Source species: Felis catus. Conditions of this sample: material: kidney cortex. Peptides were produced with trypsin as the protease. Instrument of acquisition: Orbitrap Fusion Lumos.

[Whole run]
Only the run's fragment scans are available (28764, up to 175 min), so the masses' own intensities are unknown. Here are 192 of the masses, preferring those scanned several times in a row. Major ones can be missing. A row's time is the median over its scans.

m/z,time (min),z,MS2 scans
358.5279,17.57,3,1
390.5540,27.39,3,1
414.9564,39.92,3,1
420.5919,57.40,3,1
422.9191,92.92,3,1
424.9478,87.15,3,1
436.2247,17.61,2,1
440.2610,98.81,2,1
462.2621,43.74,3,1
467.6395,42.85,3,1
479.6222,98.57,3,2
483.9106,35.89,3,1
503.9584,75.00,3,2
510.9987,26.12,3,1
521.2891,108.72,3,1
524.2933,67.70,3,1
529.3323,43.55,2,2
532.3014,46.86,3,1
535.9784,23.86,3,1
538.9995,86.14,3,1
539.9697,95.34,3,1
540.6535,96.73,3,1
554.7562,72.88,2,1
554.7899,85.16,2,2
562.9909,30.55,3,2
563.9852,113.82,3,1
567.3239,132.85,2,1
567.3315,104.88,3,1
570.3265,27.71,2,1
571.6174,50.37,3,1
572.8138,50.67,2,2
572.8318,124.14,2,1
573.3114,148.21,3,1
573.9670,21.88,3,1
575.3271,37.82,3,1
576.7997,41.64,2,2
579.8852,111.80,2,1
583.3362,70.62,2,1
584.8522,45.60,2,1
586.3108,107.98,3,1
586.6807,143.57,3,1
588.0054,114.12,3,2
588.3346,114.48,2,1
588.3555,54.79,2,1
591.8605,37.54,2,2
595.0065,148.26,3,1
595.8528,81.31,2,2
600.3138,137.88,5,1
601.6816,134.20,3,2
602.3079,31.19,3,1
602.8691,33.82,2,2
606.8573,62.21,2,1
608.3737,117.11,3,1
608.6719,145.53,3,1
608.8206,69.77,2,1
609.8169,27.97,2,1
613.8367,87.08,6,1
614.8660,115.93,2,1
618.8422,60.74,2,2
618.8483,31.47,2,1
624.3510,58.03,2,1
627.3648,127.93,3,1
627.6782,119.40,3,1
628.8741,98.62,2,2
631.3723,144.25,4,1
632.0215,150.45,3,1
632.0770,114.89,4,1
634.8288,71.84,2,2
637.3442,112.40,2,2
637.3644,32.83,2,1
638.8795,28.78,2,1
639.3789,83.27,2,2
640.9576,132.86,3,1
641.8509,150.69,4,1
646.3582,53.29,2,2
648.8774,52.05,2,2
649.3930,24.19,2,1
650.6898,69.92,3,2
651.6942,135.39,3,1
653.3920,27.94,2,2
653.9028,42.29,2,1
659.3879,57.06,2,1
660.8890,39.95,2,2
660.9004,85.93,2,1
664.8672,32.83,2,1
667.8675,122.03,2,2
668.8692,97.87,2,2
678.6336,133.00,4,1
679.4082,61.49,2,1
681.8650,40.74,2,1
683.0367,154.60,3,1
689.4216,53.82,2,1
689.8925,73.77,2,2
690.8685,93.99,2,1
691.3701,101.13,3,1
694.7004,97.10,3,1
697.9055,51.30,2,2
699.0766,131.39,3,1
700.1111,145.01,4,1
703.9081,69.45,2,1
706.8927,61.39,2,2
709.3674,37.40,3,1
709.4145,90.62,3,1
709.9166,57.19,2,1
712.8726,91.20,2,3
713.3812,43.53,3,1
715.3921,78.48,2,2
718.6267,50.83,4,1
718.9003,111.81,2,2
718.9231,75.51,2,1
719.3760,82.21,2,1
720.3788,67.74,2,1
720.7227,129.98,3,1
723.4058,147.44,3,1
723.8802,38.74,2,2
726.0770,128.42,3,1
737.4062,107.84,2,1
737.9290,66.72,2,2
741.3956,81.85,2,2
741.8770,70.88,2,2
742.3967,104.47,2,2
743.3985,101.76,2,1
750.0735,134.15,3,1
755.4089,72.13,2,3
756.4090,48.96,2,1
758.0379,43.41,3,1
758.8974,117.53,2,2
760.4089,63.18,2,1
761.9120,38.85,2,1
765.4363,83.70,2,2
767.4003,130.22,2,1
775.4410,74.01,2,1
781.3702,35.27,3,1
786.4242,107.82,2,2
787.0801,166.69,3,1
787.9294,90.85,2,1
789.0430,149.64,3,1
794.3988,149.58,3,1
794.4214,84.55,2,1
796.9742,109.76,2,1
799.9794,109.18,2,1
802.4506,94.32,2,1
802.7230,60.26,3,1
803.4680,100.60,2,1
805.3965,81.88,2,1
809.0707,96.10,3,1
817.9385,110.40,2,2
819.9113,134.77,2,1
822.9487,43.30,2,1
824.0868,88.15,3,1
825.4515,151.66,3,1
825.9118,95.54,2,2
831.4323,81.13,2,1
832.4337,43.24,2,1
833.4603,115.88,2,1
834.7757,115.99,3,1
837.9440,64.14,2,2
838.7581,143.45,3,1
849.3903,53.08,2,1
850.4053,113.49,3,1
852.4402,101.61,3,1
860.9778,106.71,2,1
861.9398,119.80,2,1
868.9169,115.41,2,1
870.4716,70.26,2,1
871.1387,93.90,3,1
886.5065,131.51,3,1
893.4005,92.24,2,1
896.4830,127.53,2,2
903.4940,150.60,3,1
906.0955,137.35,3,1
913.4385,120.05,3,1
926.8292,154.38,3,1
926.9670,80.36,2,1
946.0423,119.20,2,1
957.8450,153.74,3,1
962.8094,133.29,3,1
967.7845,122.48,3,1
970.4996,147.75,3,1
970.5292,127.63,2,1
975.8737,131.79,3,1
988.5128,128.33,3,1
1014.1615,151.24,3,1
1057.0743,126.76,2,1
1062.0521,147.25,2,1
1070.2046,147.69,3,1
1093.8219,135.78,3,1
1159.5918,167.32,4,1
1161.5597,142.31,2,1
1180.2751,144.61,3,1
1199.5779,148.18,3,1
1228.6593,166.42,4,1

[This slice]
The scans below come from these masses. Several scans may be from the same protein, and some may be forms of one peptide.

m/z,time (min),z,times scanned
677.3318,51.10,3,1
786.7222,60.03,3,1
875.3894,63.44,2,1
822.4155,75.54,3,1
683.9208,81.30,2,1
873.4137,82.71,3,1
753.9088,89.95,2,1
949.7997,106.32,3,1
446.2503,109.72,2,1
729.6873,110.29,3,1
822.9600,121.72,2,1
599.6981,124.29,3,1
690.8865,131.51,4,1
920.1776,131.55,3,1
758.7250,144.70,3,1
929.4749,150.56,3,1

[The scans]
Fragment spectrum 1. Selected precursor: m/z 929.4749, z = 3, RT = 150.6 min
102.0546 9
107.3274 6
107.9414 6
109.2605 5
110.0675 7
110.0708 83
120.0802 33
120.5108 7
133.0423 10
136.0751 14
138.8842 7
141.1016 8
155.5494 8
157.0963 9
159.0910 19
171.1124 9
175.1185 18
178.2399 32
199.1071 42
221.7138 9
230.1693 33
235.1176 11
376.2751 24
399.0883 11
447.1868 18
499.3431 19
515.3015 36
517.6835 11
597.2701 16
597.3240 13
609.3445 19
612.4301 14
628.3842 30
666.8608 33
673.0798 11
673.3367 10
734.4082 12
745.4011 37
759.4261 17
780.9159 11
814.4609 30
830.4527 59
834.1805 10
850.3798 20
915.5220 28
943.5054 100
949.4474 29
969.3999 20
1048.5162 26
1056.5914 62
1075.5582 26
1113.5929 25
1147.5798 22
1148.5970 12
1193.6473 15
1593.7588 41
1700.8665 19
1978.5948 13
Rank 1: (tmt)-IGDLWELHPSFDVVVNC(cam)SGLGSR
How sure: 99%
Protein: D-aspartate oxidase (DDO, A0ABI7VYI5)
Fragment matches: 102.0546 is imm(E); 110.0708 is imm(H); 120.0802 is imm(F); 133.0423 is imm(C(cam)); 159.0910 is imm(W); 171.1124 is int(GL); 175.1185 is y1; 230.1693 is intact tag; 235.1176 is int(HP); 447.1868 is int(PSFD); 515.3015 is b3; 597.3240 is b8^2; 628.3842 is b4; 814.4609 is b5; 850.3798 is y8; 943.5054 is b6; 949.4474 is y9; 1048.5162 is y10; 1056.5914 is b7; 1147.5798 is y11; 1193.6473 is b8; 1593.7588 is y15

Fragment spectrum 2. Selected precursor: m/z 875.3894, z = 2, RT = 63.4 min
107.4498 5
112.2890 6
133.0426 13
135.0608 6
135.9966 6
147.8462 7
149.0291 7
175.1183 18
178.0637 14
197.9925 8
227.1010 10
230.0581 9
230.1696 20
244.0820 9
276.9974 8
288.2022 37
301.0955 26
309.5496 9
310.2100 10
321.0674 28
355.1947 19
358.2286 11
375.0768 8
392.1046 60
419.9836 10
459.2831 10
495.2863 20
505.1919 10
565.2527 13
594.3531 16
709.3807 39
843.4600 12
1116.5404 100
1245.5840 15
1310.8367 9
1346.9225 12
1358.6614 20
Rank 1: C(cam)C(cam)ALEPSLQGAC(cam)DIR
How sure: 90%
Protein: D-aspartate oxidase (DDO, A0ABI7VYI5)
Fragment matches: 133.0426 is a1; 175.1183 is y1; 227.1010 is int(EP); 288.2022 is y2; 321.0674 is b2; 392.1046 is b3; 505.1919 is b4; 1116.5404 is y10; 1245.5840 is y11; 1358.6614 is y12

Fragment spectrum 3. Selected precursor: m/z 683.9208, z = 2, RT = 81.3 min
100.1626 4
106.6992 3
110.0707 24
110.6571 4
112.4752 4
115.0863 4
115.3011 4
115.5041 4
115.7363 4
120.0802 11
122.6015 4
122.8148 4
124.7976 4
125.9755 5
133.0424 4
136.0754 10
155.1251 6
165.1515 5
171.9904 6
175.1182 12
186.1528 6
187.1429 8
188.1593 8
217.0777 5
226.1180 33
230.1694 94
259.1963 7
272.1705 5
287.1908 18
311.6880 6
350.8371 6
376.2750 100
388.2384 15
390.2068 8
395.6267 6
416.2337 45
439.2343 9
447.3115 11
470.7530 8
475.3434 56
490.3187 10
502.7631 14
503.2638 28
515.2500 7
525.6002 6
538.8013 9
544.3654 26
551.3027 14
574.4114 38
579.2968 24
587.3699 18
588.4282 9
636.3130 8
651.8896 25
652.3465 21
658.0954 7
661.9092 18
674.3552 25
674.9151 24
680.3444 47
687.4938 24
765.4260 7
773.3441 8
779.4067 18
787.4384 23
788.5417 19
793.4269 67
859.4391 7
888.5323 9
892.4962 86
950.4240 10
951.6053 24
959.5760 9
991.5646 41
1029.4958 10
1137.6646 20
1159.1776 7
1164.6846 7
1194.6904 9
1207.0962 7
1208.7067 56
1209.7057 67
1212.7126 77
Rank 1: (tmt)-GEYTLVVK(tmt)
How sure: 99%
Protein: Calponin-homology (CH) domain-containing protein (FLNA, A0ABI7VSR4)
Fragment matches: 136.0754 is imm(Y); 230.1694 is intact tag; 259.1963 is a1; 287.1908 is b1; 376.2750 is y1; 388.2384 is a2; 416.2337 is b2; 475.3434 is y2; 551.3027 is a3; 574.4114 is y3; 579.2968 is b3; 652.3465 is a4; 674.9151 is prec-H2O^2; 680.3444 is b4; 687.4938 is y4; 788.5417 is y5; 793.4269 is b5; 892.4962 is b6; 951.6053 is y6; 991.5646 is b7

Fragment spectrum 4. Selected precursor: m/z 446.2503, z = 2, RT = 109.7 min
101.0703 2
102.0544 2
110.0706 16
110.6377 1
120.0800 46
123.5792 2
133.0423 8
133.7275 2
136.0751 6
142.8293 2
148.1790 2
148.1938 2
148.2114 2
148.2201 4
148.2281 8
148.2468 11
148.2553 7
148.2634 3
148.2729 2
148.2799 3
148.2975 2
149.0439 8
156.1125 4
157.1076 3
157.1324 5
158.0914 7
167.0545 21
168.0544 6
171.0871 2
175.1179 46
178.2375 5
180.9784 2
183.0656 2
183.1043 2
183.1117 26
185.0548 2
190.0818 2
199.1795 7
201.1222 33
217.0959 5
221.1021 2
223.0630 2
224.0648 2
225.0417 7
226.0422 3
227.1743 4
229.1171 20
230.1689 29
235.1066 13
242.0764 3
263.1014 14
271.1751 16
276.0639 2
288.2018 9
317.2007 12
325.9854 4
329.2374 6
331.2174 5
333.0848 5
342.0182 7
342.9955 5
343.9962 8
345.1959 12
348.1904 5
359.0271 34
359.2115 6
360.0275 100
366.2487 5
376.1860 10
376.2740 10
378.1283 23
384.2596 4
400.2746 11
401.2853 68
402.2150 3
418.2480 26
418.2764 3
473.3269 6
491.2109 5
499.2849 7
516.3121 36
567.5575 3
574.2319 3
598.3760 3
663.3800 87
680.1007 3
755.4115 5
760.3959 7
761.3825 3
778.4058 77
Rank 1: IDFDIIR
How sure: 70%
Alternative assignments: LDFDLIR (prob. 25%)
Protein: Calponin-homology (CH) domain-containing protein (FLNA, A0ABI7VSR4)
Fragment matches (top candidate): 120.0800 is imm(F); 157.1076 is y1-H2O; 158.0914 is y1-NH3; 175.1179 is y1; 199.1795 is int(II-CO); 201.1222 is a2; 227.1743 is int(II); 229.1171 is b2; 235.1066 is int(DF-CO); 263.1014 is int(DF); 271.1751 is y2-NH3; 288.2018 is y2; 348.1904 is a3; 376.1860 is b3; 378.1283 is int(DFD); 384.2596 is y3-NH3; 401.2853 is y3; 491.2109 is b4; 499.2849 is y4-NH3; 516.3121 is y4; 663.3800 is y5; 760.3959 is y6-H2O; 761.3825 is y6-NH3; 778.4058 is y6

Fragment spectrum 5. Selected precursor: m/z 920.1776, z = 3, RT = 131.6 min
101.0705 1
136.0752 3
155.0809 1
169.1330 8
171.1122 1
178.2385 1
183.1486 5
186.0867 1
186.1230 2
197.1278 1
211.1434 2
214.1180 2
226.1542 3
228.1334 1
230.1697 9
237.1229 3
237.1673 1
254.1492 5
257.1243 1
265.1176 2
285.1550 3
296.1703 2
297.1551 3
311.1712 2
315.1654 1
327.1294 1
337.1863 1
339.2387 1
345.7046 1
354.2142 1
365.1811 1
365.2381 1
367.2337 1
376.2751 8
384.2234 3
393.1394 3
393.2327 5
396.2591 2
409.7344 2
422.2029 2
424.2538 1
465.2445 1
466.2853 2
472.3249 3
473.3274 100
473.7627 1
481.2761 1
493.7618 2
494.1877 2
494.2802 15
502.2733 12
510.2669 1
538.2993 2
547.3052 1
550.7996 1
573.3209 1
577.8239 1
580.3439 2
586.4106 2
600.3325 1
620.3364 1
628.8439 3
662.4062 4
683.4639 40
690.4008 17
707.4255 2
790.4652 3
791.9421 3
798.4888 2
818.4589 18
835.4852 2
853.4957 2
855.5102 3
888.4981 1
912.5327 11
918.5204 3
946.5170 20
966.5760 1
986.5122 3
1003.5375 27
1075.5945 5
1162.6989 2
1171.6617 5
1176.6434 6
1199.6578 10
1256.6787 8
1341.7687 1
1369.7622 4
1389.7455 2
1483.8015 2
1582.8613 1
Rank 1: (tmt)-YTPVQQGPVGINVTYGGDPIPK(tmt)
How sure: 99%
Protein: Calponin-homology (CH) domain-containing protein (FLNA, A0ABI7VSR4)
Fragment matches: 101.0705 is imm(Q); 136.0752 is imm(Y); 155.0809 is int(GP); 169.1330 is int(PV-CO); 171.1122 is int(GI); 183.1486 is int(PI-CO); 186.0867 is int(QG); 186.1230 is int(NV-CO); 197.1278 is int(PV); 211.1434 is int(PI); 214.1180 is int(NV); 228.1334 is int(VQ); 230.1697 is intact tag; 237.1229 is int(TY-CO); 237.1673 is y2^2; 254.1492 is int(GPV); 257.1243 is int(QQ); 265.1176 is int(TY); 285.1550 is int(GIN); 297.1551 is int(NVT-H2O); 311.1712 is int(GPVG); 315.1654 is int(NVT); 327.1294 is int(GGDP); 365.2381 is a1; 367.2337 is int(PVGI); 376.2751 is y1; 384.2234 is int(VGIN); 393.1394 is int(YGGD); 393.2327 is b1; 466.2853 is a2; 473.3274 is y2; 481.2761 is int(PVGIN); 494.2802 is b2; 510.2669 is int(PVQQG); 538.2993 is y8^2; 573.3209 is b3-H2O; 580.3439 is int(PVGINV); 586.4106 is y3; 662.4062 is a4; 683.4639 is y4; 690.4008 is b4; 790.4652 is a5; 798.4888 is y5; 818.4589 is b5; 855.5102 is y6; 912.5327 is y7; 918.5204 is a6; 946.5170 is b6; 986.5122 is b7-NH3; 1003.5375 is b7; 1075.5945 is y8; 1171.6617 is a9; 1176.6434 is y9; 1199.6578 is b9; 1256.6787 is b10; 1341.7687 is a11; 1369.7622 is b11; 1389.7455 is y11; 1483.8015 is b12; 1582.8613 is b13

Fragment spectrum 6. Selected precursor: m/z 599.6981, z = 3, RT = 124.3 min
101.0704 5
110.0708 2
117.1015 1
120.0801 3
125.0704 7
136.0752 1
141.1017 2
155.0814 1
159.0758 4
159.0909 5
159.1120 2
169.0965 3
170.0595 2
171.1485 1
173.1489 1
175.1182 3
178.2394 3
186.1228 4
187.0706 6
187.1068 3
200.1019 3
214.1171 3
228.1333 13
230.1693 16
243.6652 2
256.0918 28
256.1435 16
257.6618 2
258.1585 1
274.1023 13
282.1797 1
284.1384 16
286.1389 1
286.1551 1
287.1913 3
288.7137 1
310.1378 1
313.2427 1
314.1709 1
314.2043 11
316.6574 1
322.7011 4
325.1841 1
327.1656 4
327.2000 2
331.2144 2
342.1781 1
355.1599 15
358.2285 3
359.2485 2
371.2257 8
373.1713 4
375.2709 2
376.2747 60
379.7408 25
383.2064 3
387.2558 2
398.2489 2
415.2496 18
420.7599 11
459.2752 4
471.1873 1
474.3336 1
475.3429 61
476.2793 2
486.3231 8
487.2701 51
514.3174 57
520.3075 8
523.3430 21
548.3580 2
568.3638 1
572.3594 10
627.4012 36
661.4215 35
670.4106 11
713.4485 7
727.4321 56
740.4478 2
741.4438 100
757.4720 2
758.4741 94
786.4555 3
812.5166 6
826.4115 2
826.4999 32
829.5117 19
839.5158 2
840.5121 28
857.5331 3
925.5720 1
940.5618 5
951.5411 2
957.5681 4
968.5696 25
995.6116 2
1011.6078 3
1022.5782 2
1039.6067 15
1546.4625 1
Rank 1: (tmt)-GQVLNVQAPWVK(tmt)
How sure: 99%
Protein: D-aspartate oxidase (DDO, A0ABI7VYI5)
Fragment matches: 101.0704 is imm(Q); 141.1017 is int(AP-CO); 159.0909 is imm(W); 169.0965 is int(AP); 186.1228 is int(NV-CO); 200.1019 is int(QA); 214.1171 is int(NV); 228.1333 is int(QV); 230.1693 is intact tag; 256.1435 is int(PW-CO); 258.1585 is int(WV-CO); 284.1384 is int(PW); 286.1551 is int(WV); 287.1913 is b1; 322.7011 is y3-NH3^2; 327.2000 is int(VLN); 331.2144 is y3^2; 342.1781 is int(NVQ); 359.2485 is y1-NH3; 371.2257 is y4-NH3^2; 376.2747 is y1; 379.7408 is y4^2; 383.2064 is int(PWV); 387.2558 is a2; 415.2496 is b2; 475.3429 is y2; 486.3231 is a3; 514.3174 is b3; 520.3075 is y7-NH3^2; 627.4012 is b4; 661.4215 is y3; 713.4485 is a5; 741.4438 is b5; 758.4741 is y4; 812.5166 is a6; 829.5117 is y5; 840.5121 is b6; 951.5411 is b7-NH3; 957.5681 is y6; 968.5696 is b7; 1011.6078 is a8; 1022.5782 is b8-NH3; 1039.6067 is b8

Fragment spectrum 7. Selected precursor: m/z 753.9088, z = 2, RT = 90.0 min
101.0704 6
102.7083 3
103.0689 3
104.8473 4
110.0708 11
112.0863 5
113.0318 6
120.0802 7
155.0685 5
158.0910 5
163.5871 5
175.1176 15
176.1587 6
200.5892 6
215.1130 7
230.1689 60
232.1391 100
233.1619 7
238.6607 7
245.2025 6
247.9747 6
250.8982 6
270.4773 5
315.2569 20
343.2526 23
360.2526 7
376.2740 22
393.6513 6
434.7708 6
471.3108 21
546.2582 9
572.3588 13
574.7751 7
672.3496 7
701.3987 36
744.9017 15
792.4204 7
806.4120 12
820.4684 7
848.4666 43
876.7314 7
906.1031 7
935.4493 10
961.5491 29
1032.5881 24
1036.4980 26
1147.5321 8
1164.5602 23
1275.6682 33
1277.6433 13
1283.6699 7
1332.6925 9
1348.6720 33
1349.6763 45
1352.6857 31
Rank 1: (tmt)-LQTEFLAQDGR
How sure: 99%
Protein: D-aspartate oxidase (DDO, A0ABI7VYI5)
Fragment matches: 101.0704 is imm(Q); 112.0863 is imm(R-NH3); 120.0802 is imm(F); 158.0910 is y1-NH3; 175.1176 is y1; 215.1130 is y2-NH3; 230.1689 is intact tag; 232.1391 is y2; 315.2569 is a1; 343.2526 is b1; 471.3108 is b2; 546.2582 is y5; 572.3588 is b3; 701.3987 is b4; 744.9017 is prec-H2O^2; 806.4120 is y7; 820.4684 is a5; 848.4666 is b5; 935.4493 is y8; 961.5491 is b6; 1032.5881 is b7; 1036.4980 is y9; 1147.5321 is y10-NH3; 1164.5602 is y10; 1275.6682 is b9; 1332.6925 is b10

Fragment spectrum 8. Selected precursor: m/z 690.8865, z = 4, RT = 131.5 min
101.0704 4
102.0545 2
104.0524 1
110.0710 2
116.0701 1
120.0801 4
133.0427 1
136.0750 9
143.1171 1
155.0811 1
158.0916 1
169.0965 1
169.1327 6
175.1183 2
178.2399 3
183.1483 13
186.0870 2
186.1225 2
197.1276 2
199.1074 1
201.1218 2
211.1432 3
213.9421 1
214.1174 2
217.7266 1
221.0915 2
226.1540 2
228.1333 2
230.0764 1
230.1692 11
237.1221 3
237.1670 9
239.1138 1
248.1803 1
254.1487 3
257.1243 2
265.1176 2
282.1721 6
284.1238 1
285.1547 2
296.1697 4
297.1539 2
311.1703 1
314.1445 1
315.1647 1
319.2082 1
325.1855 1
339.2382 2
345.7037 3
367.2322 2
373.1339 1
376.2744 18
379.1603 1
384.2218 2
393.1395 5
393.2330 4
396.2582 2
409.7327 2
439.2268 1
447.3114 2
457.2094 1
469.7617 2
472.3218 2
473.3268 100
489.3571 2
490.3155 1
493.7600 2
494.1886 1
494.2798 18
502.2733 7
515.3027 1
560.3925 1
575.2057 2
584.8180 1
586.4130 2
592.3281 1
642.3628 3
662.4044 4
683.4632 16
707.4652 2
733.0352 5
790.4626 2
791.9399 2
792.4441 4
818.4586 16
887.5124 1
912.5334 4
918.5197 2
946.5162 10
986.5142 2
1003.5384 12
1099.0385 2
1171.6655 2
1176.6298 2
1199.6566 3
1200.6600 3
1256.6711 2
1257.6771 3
Rank 1: (tmt)-YTPVQQGPVGINVTYGGDPIPK(tmt) with an M+2 precursor
How sure: 99%
Protein: Calponin-homology (CH) domain-containing protein (FLNA, A0ABI7VSR4)
Fragment matches: 101.0704 is imm(Q); 136.0750 is imm(Y); 155.0811 is int(GP); 158.0916 is int(QG-CO); 169.1327 is int(PV-CO); 183.1483 is int(PI-CO); 186.0870 is int(QG); 186.1225 is int(NV-CO); 197.1276 is int(PV); 199.1074 is int(TP); 201.1218 is int(VT); 211.1432 is int(PI); 214.1174 is int(NV); 221.0915 is int(YG); 228.1333 is int(VQ); 230.0764 is int(GGD); 230.1692 is intact tag; 237.1221 is int(TY-CO); 237.1670 is y2^2; 254.1487 is int(GPV); 257.1243 is int(QQ); 265.1176 is int(TY); 285.1547 is int(GIN); 297.1539 is int(NVT-H2O); 311.1703 is int(GPVG); 314.1445 is int(QQG); 315.1647 is int(NVT); 325.1855 is int(PVQ); 367.2322 is int(PVGI); 376.2744 is y1; 379.1603 is int(TYGG); 384.2218 is int(VGIN); 393.1395 is int(YGGD); 393.2330 is b1; 473.3268 is y2; 494.2798 is b2; 586.4130 is y3; 592.3281 is y21^4; 683.4632 is y4; 790.4626 is a5; 818.4586 is b5; 912.5334 is y7; 918.5197 is a6; 946.5162 is b6; 986.5142 is b7-NH3; 1003.5384 is b7; 1171.6655 is a9; 1199.6566 is b9; 1200.6600 is b9 iso1; 1256.6711 is b10; 1257.6771 is b10 iso1

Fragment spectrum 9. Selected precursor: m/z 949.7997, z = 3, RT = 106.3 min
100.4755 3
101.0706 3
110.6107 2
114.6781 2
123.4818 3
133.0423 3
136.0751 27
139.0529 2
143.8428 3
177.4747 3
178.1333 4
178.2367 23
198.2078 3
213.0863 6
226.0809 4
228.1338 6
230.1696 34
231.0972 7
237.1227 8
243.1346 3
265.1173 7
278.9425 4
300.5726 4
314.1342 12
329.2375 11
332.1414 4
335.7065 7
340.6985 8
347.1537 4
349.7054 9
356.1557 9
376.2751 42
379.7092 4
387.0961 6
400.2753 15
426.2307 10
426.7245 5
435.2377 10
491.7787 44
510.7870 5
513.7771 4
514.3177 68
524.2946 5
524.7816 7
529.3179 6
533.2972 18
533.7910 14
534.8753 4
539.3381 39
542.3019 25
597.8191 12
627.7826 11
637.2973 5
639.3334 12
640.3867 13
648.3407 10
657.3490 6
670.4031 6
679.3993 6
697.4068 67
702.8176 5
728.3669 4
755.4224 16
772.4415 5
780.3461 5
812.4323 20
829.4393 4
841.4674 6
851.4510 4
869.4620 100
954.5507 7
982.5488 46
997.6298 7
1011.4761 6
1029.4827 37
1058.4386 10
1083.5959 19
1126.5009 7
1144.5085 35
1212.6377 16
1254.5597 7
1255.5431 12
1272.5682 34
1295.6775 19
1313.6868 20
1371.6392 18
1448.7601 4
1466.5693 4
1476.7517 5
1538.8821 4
Rank 1: (tmt)-VANPSGNLTETYVQDC(cam)GDGTYK(tmt)
How sure: 95%
Protein: Calponin-homology (CH) domain-containing protein (FLNA, A0ABI7VSR4)
Fragment matches: 101.0706 is imm(Q); 133.0423 is imm(C(cam)); 136.0751 is imm(Y); 213.0863 is int(TE-H2O); 228.1338 is int(NL); 230.1696 is intact tag; 231.0972 is int(TE); 237.1227 is int(TY-CO); 265.1173 is int(TY); 314.1342 is int(TET-H2O); 329.2375 is b1; 332.1414 is int(TET); 356.1557 is int(NPSG); 376.2751 is y1; 400.2753 is b2; 514.3177 is b3; 539.3381 is y2; 627.7826 is y9-H2O^2; 640.3867 is y3; 679.3993 is y4-H2O; 697.4068 is y4; 755.4224 is b6; 812.4323 is y5; 841.4674 is a7; 851.4510 is b7-H2O; 869.4620 is b7; 954.5507 is a8; 982.5488 is b8; 1011.4761 is y7-H2O; 1029.4827 is y7; 1083.5959 is b9; 1126.5009 is y8-H2O; 1144.5085 is y8; 1212.6377 is b10; 1254.5597 is y9-H2O; 1255.5431 is y9-NH3; 1272.5682 is y9; 1295.6775 is b11-H2O; 1313.6868 is b11; 1371.6392 is y10; 1448.7601 is a12; 1476.7517 is b12

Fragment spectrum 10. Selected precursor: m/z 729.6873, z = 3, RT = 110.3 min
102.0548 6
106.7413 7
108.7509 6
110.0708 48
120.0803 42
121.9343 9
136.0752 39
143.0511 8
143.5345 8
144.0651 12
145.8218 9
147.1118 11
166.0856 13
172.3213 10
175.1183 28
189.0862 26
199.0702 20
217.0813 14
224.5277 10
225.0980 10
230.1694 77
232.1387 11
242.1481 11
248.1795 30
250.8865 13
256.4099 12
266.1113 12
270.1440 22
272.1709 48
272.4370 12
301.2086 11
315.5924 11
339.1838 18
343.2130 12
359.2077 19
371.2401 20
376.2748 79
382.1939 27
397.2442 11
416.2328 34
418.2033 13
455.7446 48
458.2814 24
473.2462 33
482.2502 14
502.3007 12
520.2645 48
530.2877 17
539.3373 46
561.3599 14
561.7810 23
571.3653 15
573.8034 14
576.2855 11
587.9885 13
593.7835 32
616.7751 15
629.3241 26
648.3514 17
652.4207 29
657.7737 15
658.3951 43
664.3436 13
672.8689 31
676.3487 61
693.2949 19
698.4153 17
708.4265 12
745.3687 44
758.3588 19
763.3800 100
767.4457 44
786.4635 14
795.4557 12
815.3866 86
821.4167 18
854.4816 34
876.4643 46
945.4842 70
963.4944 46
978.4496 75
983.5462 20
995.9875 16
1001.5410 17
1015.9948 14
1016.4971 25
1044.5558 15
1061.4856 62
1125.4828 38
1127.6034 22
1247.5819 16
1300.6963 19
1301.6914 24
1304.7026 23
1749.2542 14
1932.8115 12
Rank 1: (tmt)-EGPYSISVM(ox)YGEEEVPR
How sure: 99%
Protein: Calponin-homology (CH) domain-containing protein (FLNA, A0ABI7VSR4)
Fragment matches: 102.0548 is imm(E); 136.0752 is imm(Y); 175.1183 is y1; 230.1694 is intact tag; 272.1709 is y2; 359.2077 is b1; 371.2401 is y3; 416.2328 is b2; 629.3241 is y5; 648.3514 is a4; 676.3487 is b4; 745.3687 is b5-H2O; 758.3588 is y6; 763.3800 is b5; 815.3866 is y7; 876.4643 is b6; 945.4842 is b7-H2O; 963.4944 is b7; 978.4496 is y8; 1044.5558 is b8-H2O; 1061.4856 is y9-CH4SO; 1125.4828 is y9; 1247.5819 is y11-CH4SO

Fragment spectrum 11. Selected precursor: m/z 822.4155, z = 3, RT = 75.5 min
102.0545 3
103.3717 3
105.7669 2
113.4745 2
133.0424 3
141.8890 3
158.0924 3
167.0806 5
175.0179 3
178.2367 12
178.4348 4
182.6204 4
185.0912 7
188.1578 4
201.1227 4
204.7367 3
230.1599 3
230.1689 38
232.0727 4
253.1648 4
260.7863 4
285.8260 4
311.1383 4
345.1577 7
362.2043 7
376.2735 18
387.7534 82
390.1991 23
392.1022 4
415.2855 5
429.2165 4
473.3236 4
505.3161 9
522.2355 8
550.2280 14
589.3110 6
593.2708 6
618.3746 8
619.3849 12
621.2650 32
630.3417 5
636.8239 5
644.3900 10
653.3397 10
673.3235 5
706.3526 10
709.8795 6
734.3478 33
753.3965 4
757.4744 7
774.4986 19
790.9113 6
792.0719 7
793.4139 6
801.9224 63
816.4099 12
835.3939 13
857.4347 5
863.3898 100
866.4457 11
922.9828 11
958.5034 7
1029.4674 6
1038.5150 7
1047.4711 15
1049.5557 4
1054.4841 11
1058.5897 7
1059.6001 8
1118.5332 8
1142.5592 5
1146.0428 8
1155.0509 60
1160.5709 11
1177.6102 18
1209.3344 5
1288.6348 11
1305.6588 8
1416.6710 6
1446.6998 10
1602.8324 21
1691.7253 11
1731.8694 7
Rank 1: (tmt)-C(cam)C(cam)ALEPSLQGAC(cam)DIREK(tmt)
How sure: 99%
Protein: D-aspartate oxidase (DDO, A0ABI7VYI5)
Fragment matches: 102.0545 is imm(E); 133.0424 is imm(C(cam)); 167.0806 is int(PS-H2O); 185.0912 is int(PS); 201.1227 is int(SL); 230.1689 is intact tag; 232.0727 is int(C(cam)A); 253.1648 is y2^2; 345.1577 is int(C(cam)AL); 362.2043 is a1; 376.2735 is y1; 387.7534 is y4^2; 390.1991 is b1; 505.3161 is y2; 522.2355 is a2; 550.2280 is b2; 589.3110 is y8^2; 593.2708 is a3; 621.2650 is b3; 644.3900 is y3-NH3; 653.3397 is y9^2; 706.3526 is a4; 709.8795 is y10^2; 734.3478 is b4; 753.3965 is y11^2; 757.4744 is y4-NH3; 774.4986 is y4; 793.4139 is y12-NH3^2; 801.9224 is y12^2; 816.4099 is prec-H2O^3; 835.3939 is a5; 857.4347 is y13-H2O^2; 863.3898 is b5; 866.4457 is y13^2; 922.9828 is y14^2; 958.5034 is y15^2; 1029.4674 is b7-H2O; 1038.5150 is y16^2; 1047.4711 is b7; 1049.5557 is y6; 1177.6102 is y8; 1305.6588 is y9; 1416.6710 is b11; 1602.8324 is y12; 1691.7253 is b13; 1731.8694 is y13

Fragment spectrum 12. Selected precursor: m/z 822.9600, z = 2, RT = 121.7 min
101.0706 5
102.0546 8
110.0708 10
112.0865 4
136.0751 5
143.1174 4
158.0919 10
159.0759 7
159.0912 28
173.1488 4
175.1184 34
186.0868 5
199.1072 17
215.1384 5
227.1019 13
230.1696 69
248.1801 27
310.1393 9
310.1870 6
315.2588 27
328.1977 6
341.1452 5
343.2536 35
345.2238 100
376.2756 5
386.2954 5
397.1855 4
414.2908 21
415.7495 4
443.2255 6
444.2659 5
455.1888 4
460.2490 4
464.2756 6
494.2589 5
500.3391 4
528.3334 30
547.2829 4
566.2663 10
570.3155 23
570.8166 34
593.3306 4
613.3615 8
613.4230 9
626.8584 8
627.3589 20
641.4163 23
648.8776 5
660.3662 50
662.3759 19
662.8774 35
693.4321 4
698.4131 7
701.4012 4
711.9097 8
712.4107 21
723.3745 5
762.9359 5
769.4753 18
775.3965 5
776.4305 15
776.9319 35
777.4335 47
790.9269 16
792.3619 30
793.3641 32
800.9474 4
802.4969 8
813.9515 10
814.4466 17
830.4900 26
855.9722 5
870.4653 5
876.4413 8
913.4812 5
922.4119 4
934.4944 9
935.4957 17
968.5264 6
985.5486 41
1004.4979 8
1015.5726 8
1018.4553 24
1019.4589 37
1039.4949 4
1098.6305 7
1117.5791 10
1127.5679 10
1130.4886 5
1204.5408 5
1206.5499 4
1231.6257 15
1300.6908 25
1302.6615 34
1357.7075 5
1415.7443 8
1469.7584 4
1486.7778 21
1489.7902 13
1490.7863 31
Rank 1: (tmt)-IANLQTDLSDGLR
How sure: 99%
Protein: Calponin-homology (CH) domain-containing protein (FLNA, A0ABI7VSR4)
Fragment matches: 101.0706 is imm(Q); 112.0865 is imm(R-NH3); 158.0919 is y1-NH3; 175.1184 is y1; 230.1696 is intact tag; 315.2588 is a1; 328.1977 is y3-NH3; 343.2536 is b1; 345.2238 is y3; 386.2954 is a2; 414.2908 is b2; 443.2255 is y4-NH3; 460.2490 is y4; 500.3391 is a3; 528.3334 is b3; 547.2829 is y5; 613.4230 is a4; 641.4163 is b4; 660.3662 is y6; 769.4753 is b5; 775.3965 is y7; 813.9515 is prec-H2O^2; 814.4466 is prec-NH3^2; 876.4413 is y8; 968.5264 is b7-NH3; 985.5486 is b7; 1004.4979 is y9; 1098.6305 is b8; 1117.5791 is y10; 1231.6257 is y11; 1300.6908 is b10; 1302.6615 is y12; 1357.7075 is b11

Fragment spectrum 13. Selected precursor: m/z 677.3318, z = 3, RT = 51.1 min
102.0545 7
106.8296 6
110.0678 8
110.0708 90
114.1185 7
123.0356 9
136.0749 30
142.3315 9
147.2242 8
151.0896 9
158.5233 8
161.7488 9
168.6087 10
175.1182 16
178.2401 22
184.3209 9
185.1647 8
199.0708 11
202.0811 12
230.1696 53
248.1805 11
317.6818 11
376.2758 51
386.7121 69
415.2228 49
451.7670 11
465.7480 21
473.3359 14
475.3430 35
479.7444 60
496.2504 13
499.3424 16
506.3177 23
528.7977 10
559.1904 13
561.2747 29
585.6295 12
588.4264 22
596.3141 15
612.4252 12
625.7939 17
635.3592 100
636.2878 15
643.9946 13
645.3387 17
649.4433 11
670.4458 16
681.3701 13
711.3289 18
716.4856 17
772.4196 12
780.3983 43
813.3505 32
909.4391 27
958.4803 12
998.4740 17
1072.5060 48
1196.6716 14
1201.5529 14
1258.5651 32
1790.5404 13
Rank 1: (tmt)-YLEHGEYEGNLYGTR
How sure: 99%
Protein: Membrane palmitoylated protein 2 (MPP2, A0ABI7ZK92)
Fragment matches: 102.0545 is imm(E); 110.0708 is imm(H); 136.0749 is imm(Y); 175.1182 is y1; 230.1696 is intact tag; 386.7121 is b4^2; 415.2228 is b5^2; 479.7444 is b6^2; 496.2504 is y4; 506.3177 is b2; 561.2747 is b7^2; 625.7939 is b8^2; 635.3592 is b3; 711.3289 is b10^2; 772.4196 is b4; 780.3983 is y7; 909.4391 is y8; 958.4803 is b6; 1072.5060 is y9; 1201.5529 is y10; 1258.5651 is y11

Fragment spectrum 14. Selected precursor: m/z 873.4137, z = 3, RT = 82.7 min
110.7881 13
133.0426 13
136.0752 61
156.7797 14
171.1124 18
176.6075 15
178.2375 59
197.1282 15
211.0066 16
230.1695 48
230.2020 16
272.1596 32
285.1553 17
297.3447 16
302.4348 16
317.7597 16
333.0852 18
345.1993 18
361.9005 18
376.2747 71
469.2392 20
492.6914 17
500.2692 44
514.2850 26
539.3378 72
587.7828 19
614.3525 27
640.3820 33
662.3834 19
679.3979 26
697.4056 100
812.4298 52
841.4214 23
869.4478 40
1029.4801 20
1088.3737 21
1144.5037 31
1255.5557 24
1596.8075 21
Relative to scan 9, this peptide measures about 229.16 Da lighter. Recurring here: that scan's y1, y2, y3, y4, y5, y7 and y8. Moved by the same mass: scan 9's b2 to 171.1124, b3 to 285.1553.
Rank 1: VANPSGNLTETYVQDC(cam)GDGTYK(tmt)
How sure: 99%
Protein: Calponin-homology (CH) domain-containing protein (FLNA, A0ABI7VSR4)
Fragment matches: 133.0426 is imm(C(cam)); 136.0752 is imm(Y); 171.1124 is b2; 230.1695 is intact tag; 285.1553 is b3; 333.0852 is int(DC(cam)G); 376.2747 is y1; 469.2392 is b5; 539.3378 is y2; 640.3820 is y3; 679.3979 is y4-H2O; 697.4056 is y4; 812.4298 is y5; 869.4478 is y6; 1029.4801 is y7; 1144.5037 is y8; 1255.5557 is y9-NH3

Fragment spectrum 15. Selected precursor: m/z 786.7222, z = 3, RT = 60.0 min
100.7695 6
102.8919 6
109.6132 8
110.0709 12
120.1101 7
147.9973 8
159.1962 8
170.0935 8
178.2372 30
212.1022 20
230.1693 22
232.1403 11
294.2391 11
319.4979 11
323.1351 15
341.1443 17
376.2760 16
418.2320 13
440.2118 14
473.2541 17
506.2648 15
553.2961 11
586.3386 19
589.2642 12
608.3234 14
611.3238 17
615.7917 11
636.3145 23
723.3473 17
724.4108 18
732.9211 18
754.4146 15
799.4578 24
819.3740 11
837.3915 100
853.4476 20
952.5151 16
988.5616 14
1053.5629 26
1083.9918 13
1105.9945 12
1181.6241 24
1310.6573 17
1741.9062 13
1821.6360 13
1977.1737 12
Rank 1: (tmt)-GEGYSNPNEGATVEIHLEGR
How sure: 99%
Protein: peptidylprolyl isomerase (FKBP5, A0ABI7ZQD1)
Fragment matches: 110.0709 is imm(H); 212.1022 is int(NP); 230.1693 is intact tag; 232.1403 is y2; 323.1351 is int(PNE-H2O); 341.1443 is int(PNE); 473.2541 is b3; 608.3234 is a4; 611.3238 is y5; 636.3145 is b4; 723.3473 is b5; 724.4108 is y6; 819.3740 is b6-H2O; 837.3915 is b6; 853.4476 is y7; 952.5151 is y8; 1053.5629 is y9; 1181.6241 is y11; 1310.6573 is y12

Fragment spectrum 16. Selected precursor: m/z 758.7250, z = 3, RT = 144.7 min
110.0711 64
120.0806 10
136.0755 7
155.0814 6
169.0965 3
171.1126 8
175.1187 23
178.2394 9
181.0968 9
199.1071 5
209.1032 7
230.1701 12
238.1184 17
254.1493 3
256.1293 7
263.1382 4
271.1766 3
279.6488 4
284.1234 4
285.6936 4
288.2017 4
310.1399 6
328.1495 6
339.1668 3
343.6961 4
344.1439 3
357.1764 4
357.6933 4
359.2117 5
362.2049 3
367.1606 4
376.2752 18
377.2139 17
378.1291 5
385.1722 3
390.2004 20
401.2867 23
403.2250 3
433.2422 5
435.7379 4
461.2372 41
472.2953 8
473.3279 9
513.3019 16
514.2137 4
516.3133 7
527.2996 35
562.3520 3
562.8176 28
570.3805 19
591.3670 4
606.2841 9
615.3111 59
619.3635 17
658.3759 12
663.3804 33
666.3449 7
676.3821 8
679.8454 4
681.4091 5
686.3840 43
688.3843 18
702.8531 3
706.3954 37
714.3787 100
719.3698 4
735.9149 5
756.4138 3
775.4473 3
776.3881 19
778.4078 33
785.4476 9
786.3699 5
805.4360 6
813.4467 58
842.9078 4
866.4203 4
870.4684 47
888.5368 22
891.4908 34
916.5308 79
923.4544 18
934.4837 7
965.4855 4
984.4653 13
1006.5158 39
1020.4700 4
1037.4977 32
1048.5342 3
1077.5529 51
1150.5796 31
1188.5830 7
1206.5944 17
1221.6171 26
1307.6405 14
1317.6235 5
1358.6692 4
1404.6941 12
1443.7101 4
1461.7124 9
Rank 1: (tmt)-C(cam)APGVVGPTEADIDFDIIR
How sure: 99%
Protein: Calponin-homology (CH) domain-containing protein (FLNA, A0ABI7VSR4)
Fragment matches: 120.0806 is imm(F); 155.0814 is int(PG); 169.0965 is int(AP); 171.1126 is int(PT-CO); 175.1187 is y1; 181.0968 is int(PT-H2O); 199.1071 is int(PT); 230.1701 is intact tag; 238.1184 is int(GPT-H2O); 254.1493 is int(PGV); 256.1293 is int(GPT); 271.1766 is y2-NH3; 288.2017 is y2; 310.1399 is int(PTE-H2O); 328.1495 is int(PTE); 344.1439 is int(DID); 362.2049 is a1; 378.1291 is int(DFD); 385.1722 is int(GPTE); 390.2004 is b1; 401.2867 is y3; 433.2422 is a2; 461.2372 is b2; 514.2137 is int(PTEAD); 516.3133 is y4; 615.3111 is b4; 663.3804 is y5; 686.3840 is a5; 702.8531 is y12^2; 714.3787 is b5; 778.4078 is y6; 785.4476 is a6; 813.4467 is b6; 870.4684 is b7; 891.4908 is y7; 1006.5158 is y8; 1077.5529 is y9; 1188.5830 is y10-H2O; 1206.5944 is y10; 1307.6405 is y11; 1404.6941 is y12; 1443.7101 is y13-H2O; 1461.7124 is y13
Probable co-eluting peptide: (tmt)-ELFSPLHALNFGIGGDTTR (3+, m/z 758.74): 377.2139 is y3; 472.2953 is b2; 606.2841 is y6; 619.3635 is b3; 706.3954 is b4; 719.3698 is y7; 776.3881 is y8; 916.5308 is b6; 923.4544 is y9; 1037.4977 is y10; 1150.5796 is y11; 1221.6171 is y12; 1358.6692 is y13

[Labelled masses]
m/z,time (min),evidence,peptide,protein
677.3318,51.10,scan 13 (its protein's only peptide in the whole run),(tmt)-YLEHGEYEGNLYGTR,MPP2 (rests on one peptide)
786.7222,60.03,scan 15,(tmt)-GEGYSNPNEGATVEIHLEGR,FKBP5
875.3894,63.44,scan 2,C(cam)C(cam)ALEPSLQGAC(cam)DIR,DDO
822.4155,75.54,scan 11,(tmt)-C(cam)C(cam)ALEPSLQGAC(cam)DIREK(tmt),DDO
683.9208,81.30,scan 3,(tmt)-GEYTLVVK(tmt),FLNA
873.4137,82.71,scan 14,VANPSGNLTETYVQDC(cam)GDGTYK(tmt),FLNA
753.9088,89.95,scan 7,(tmt)-LQTEFLAQDGR,DDO
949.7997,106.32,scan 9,(tmt)-VANPSGNLTETYVQDC(cam)GDGTYK(tmt),FLNA
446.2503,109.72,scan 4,IDFDIIR (I or L uncertain),FLNA
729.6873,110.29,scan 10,(tmt)-EGPYSISVM(ox)YGEEEVPR,FLNA
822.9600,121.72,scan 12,(tmt)-IANLQTDLSDGLR,FLNA
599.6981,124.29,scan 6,(tmt)-GQVLNVQAPWVK(tmt),DDO
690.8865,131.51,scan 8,(tmt)-YTPVQQGPVGINVTYGGDPIPK(tmt) with an M+2 precursor,FLNA
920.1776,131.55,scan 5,(tmt)-YTPVQQGPVGINVTYGGDPIPK(tmt),FLNA
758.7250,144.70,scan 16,(tmt)-C(cam)APGVVGPTEADIDFDIIR,FLNA
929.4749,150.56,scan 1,(tmt)-IGDLWELHPSFDVVVNC(cam)SGLGSR,DDO

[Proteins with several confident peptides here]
- Scans 1, 2, 6, 7 and 11: 5 peptides of D-aspartate oxidase (DDO, A0ABI7VYI5). These scans cover residues 199-221, 234-245, 291-307 and 320-330 of its 375 residues.
- Scans 3, 4, 5, 8, 9, 10, 12, 14 and 16: 7 peptides of Calponin-homology (CH) domain-containing protein (FLNA, A0ABI7VSR4). These scans cover residues 64-76, 810-828, 937-958, 1297-1318, 1516-1532 and 2624-2631 of its 2647 residues.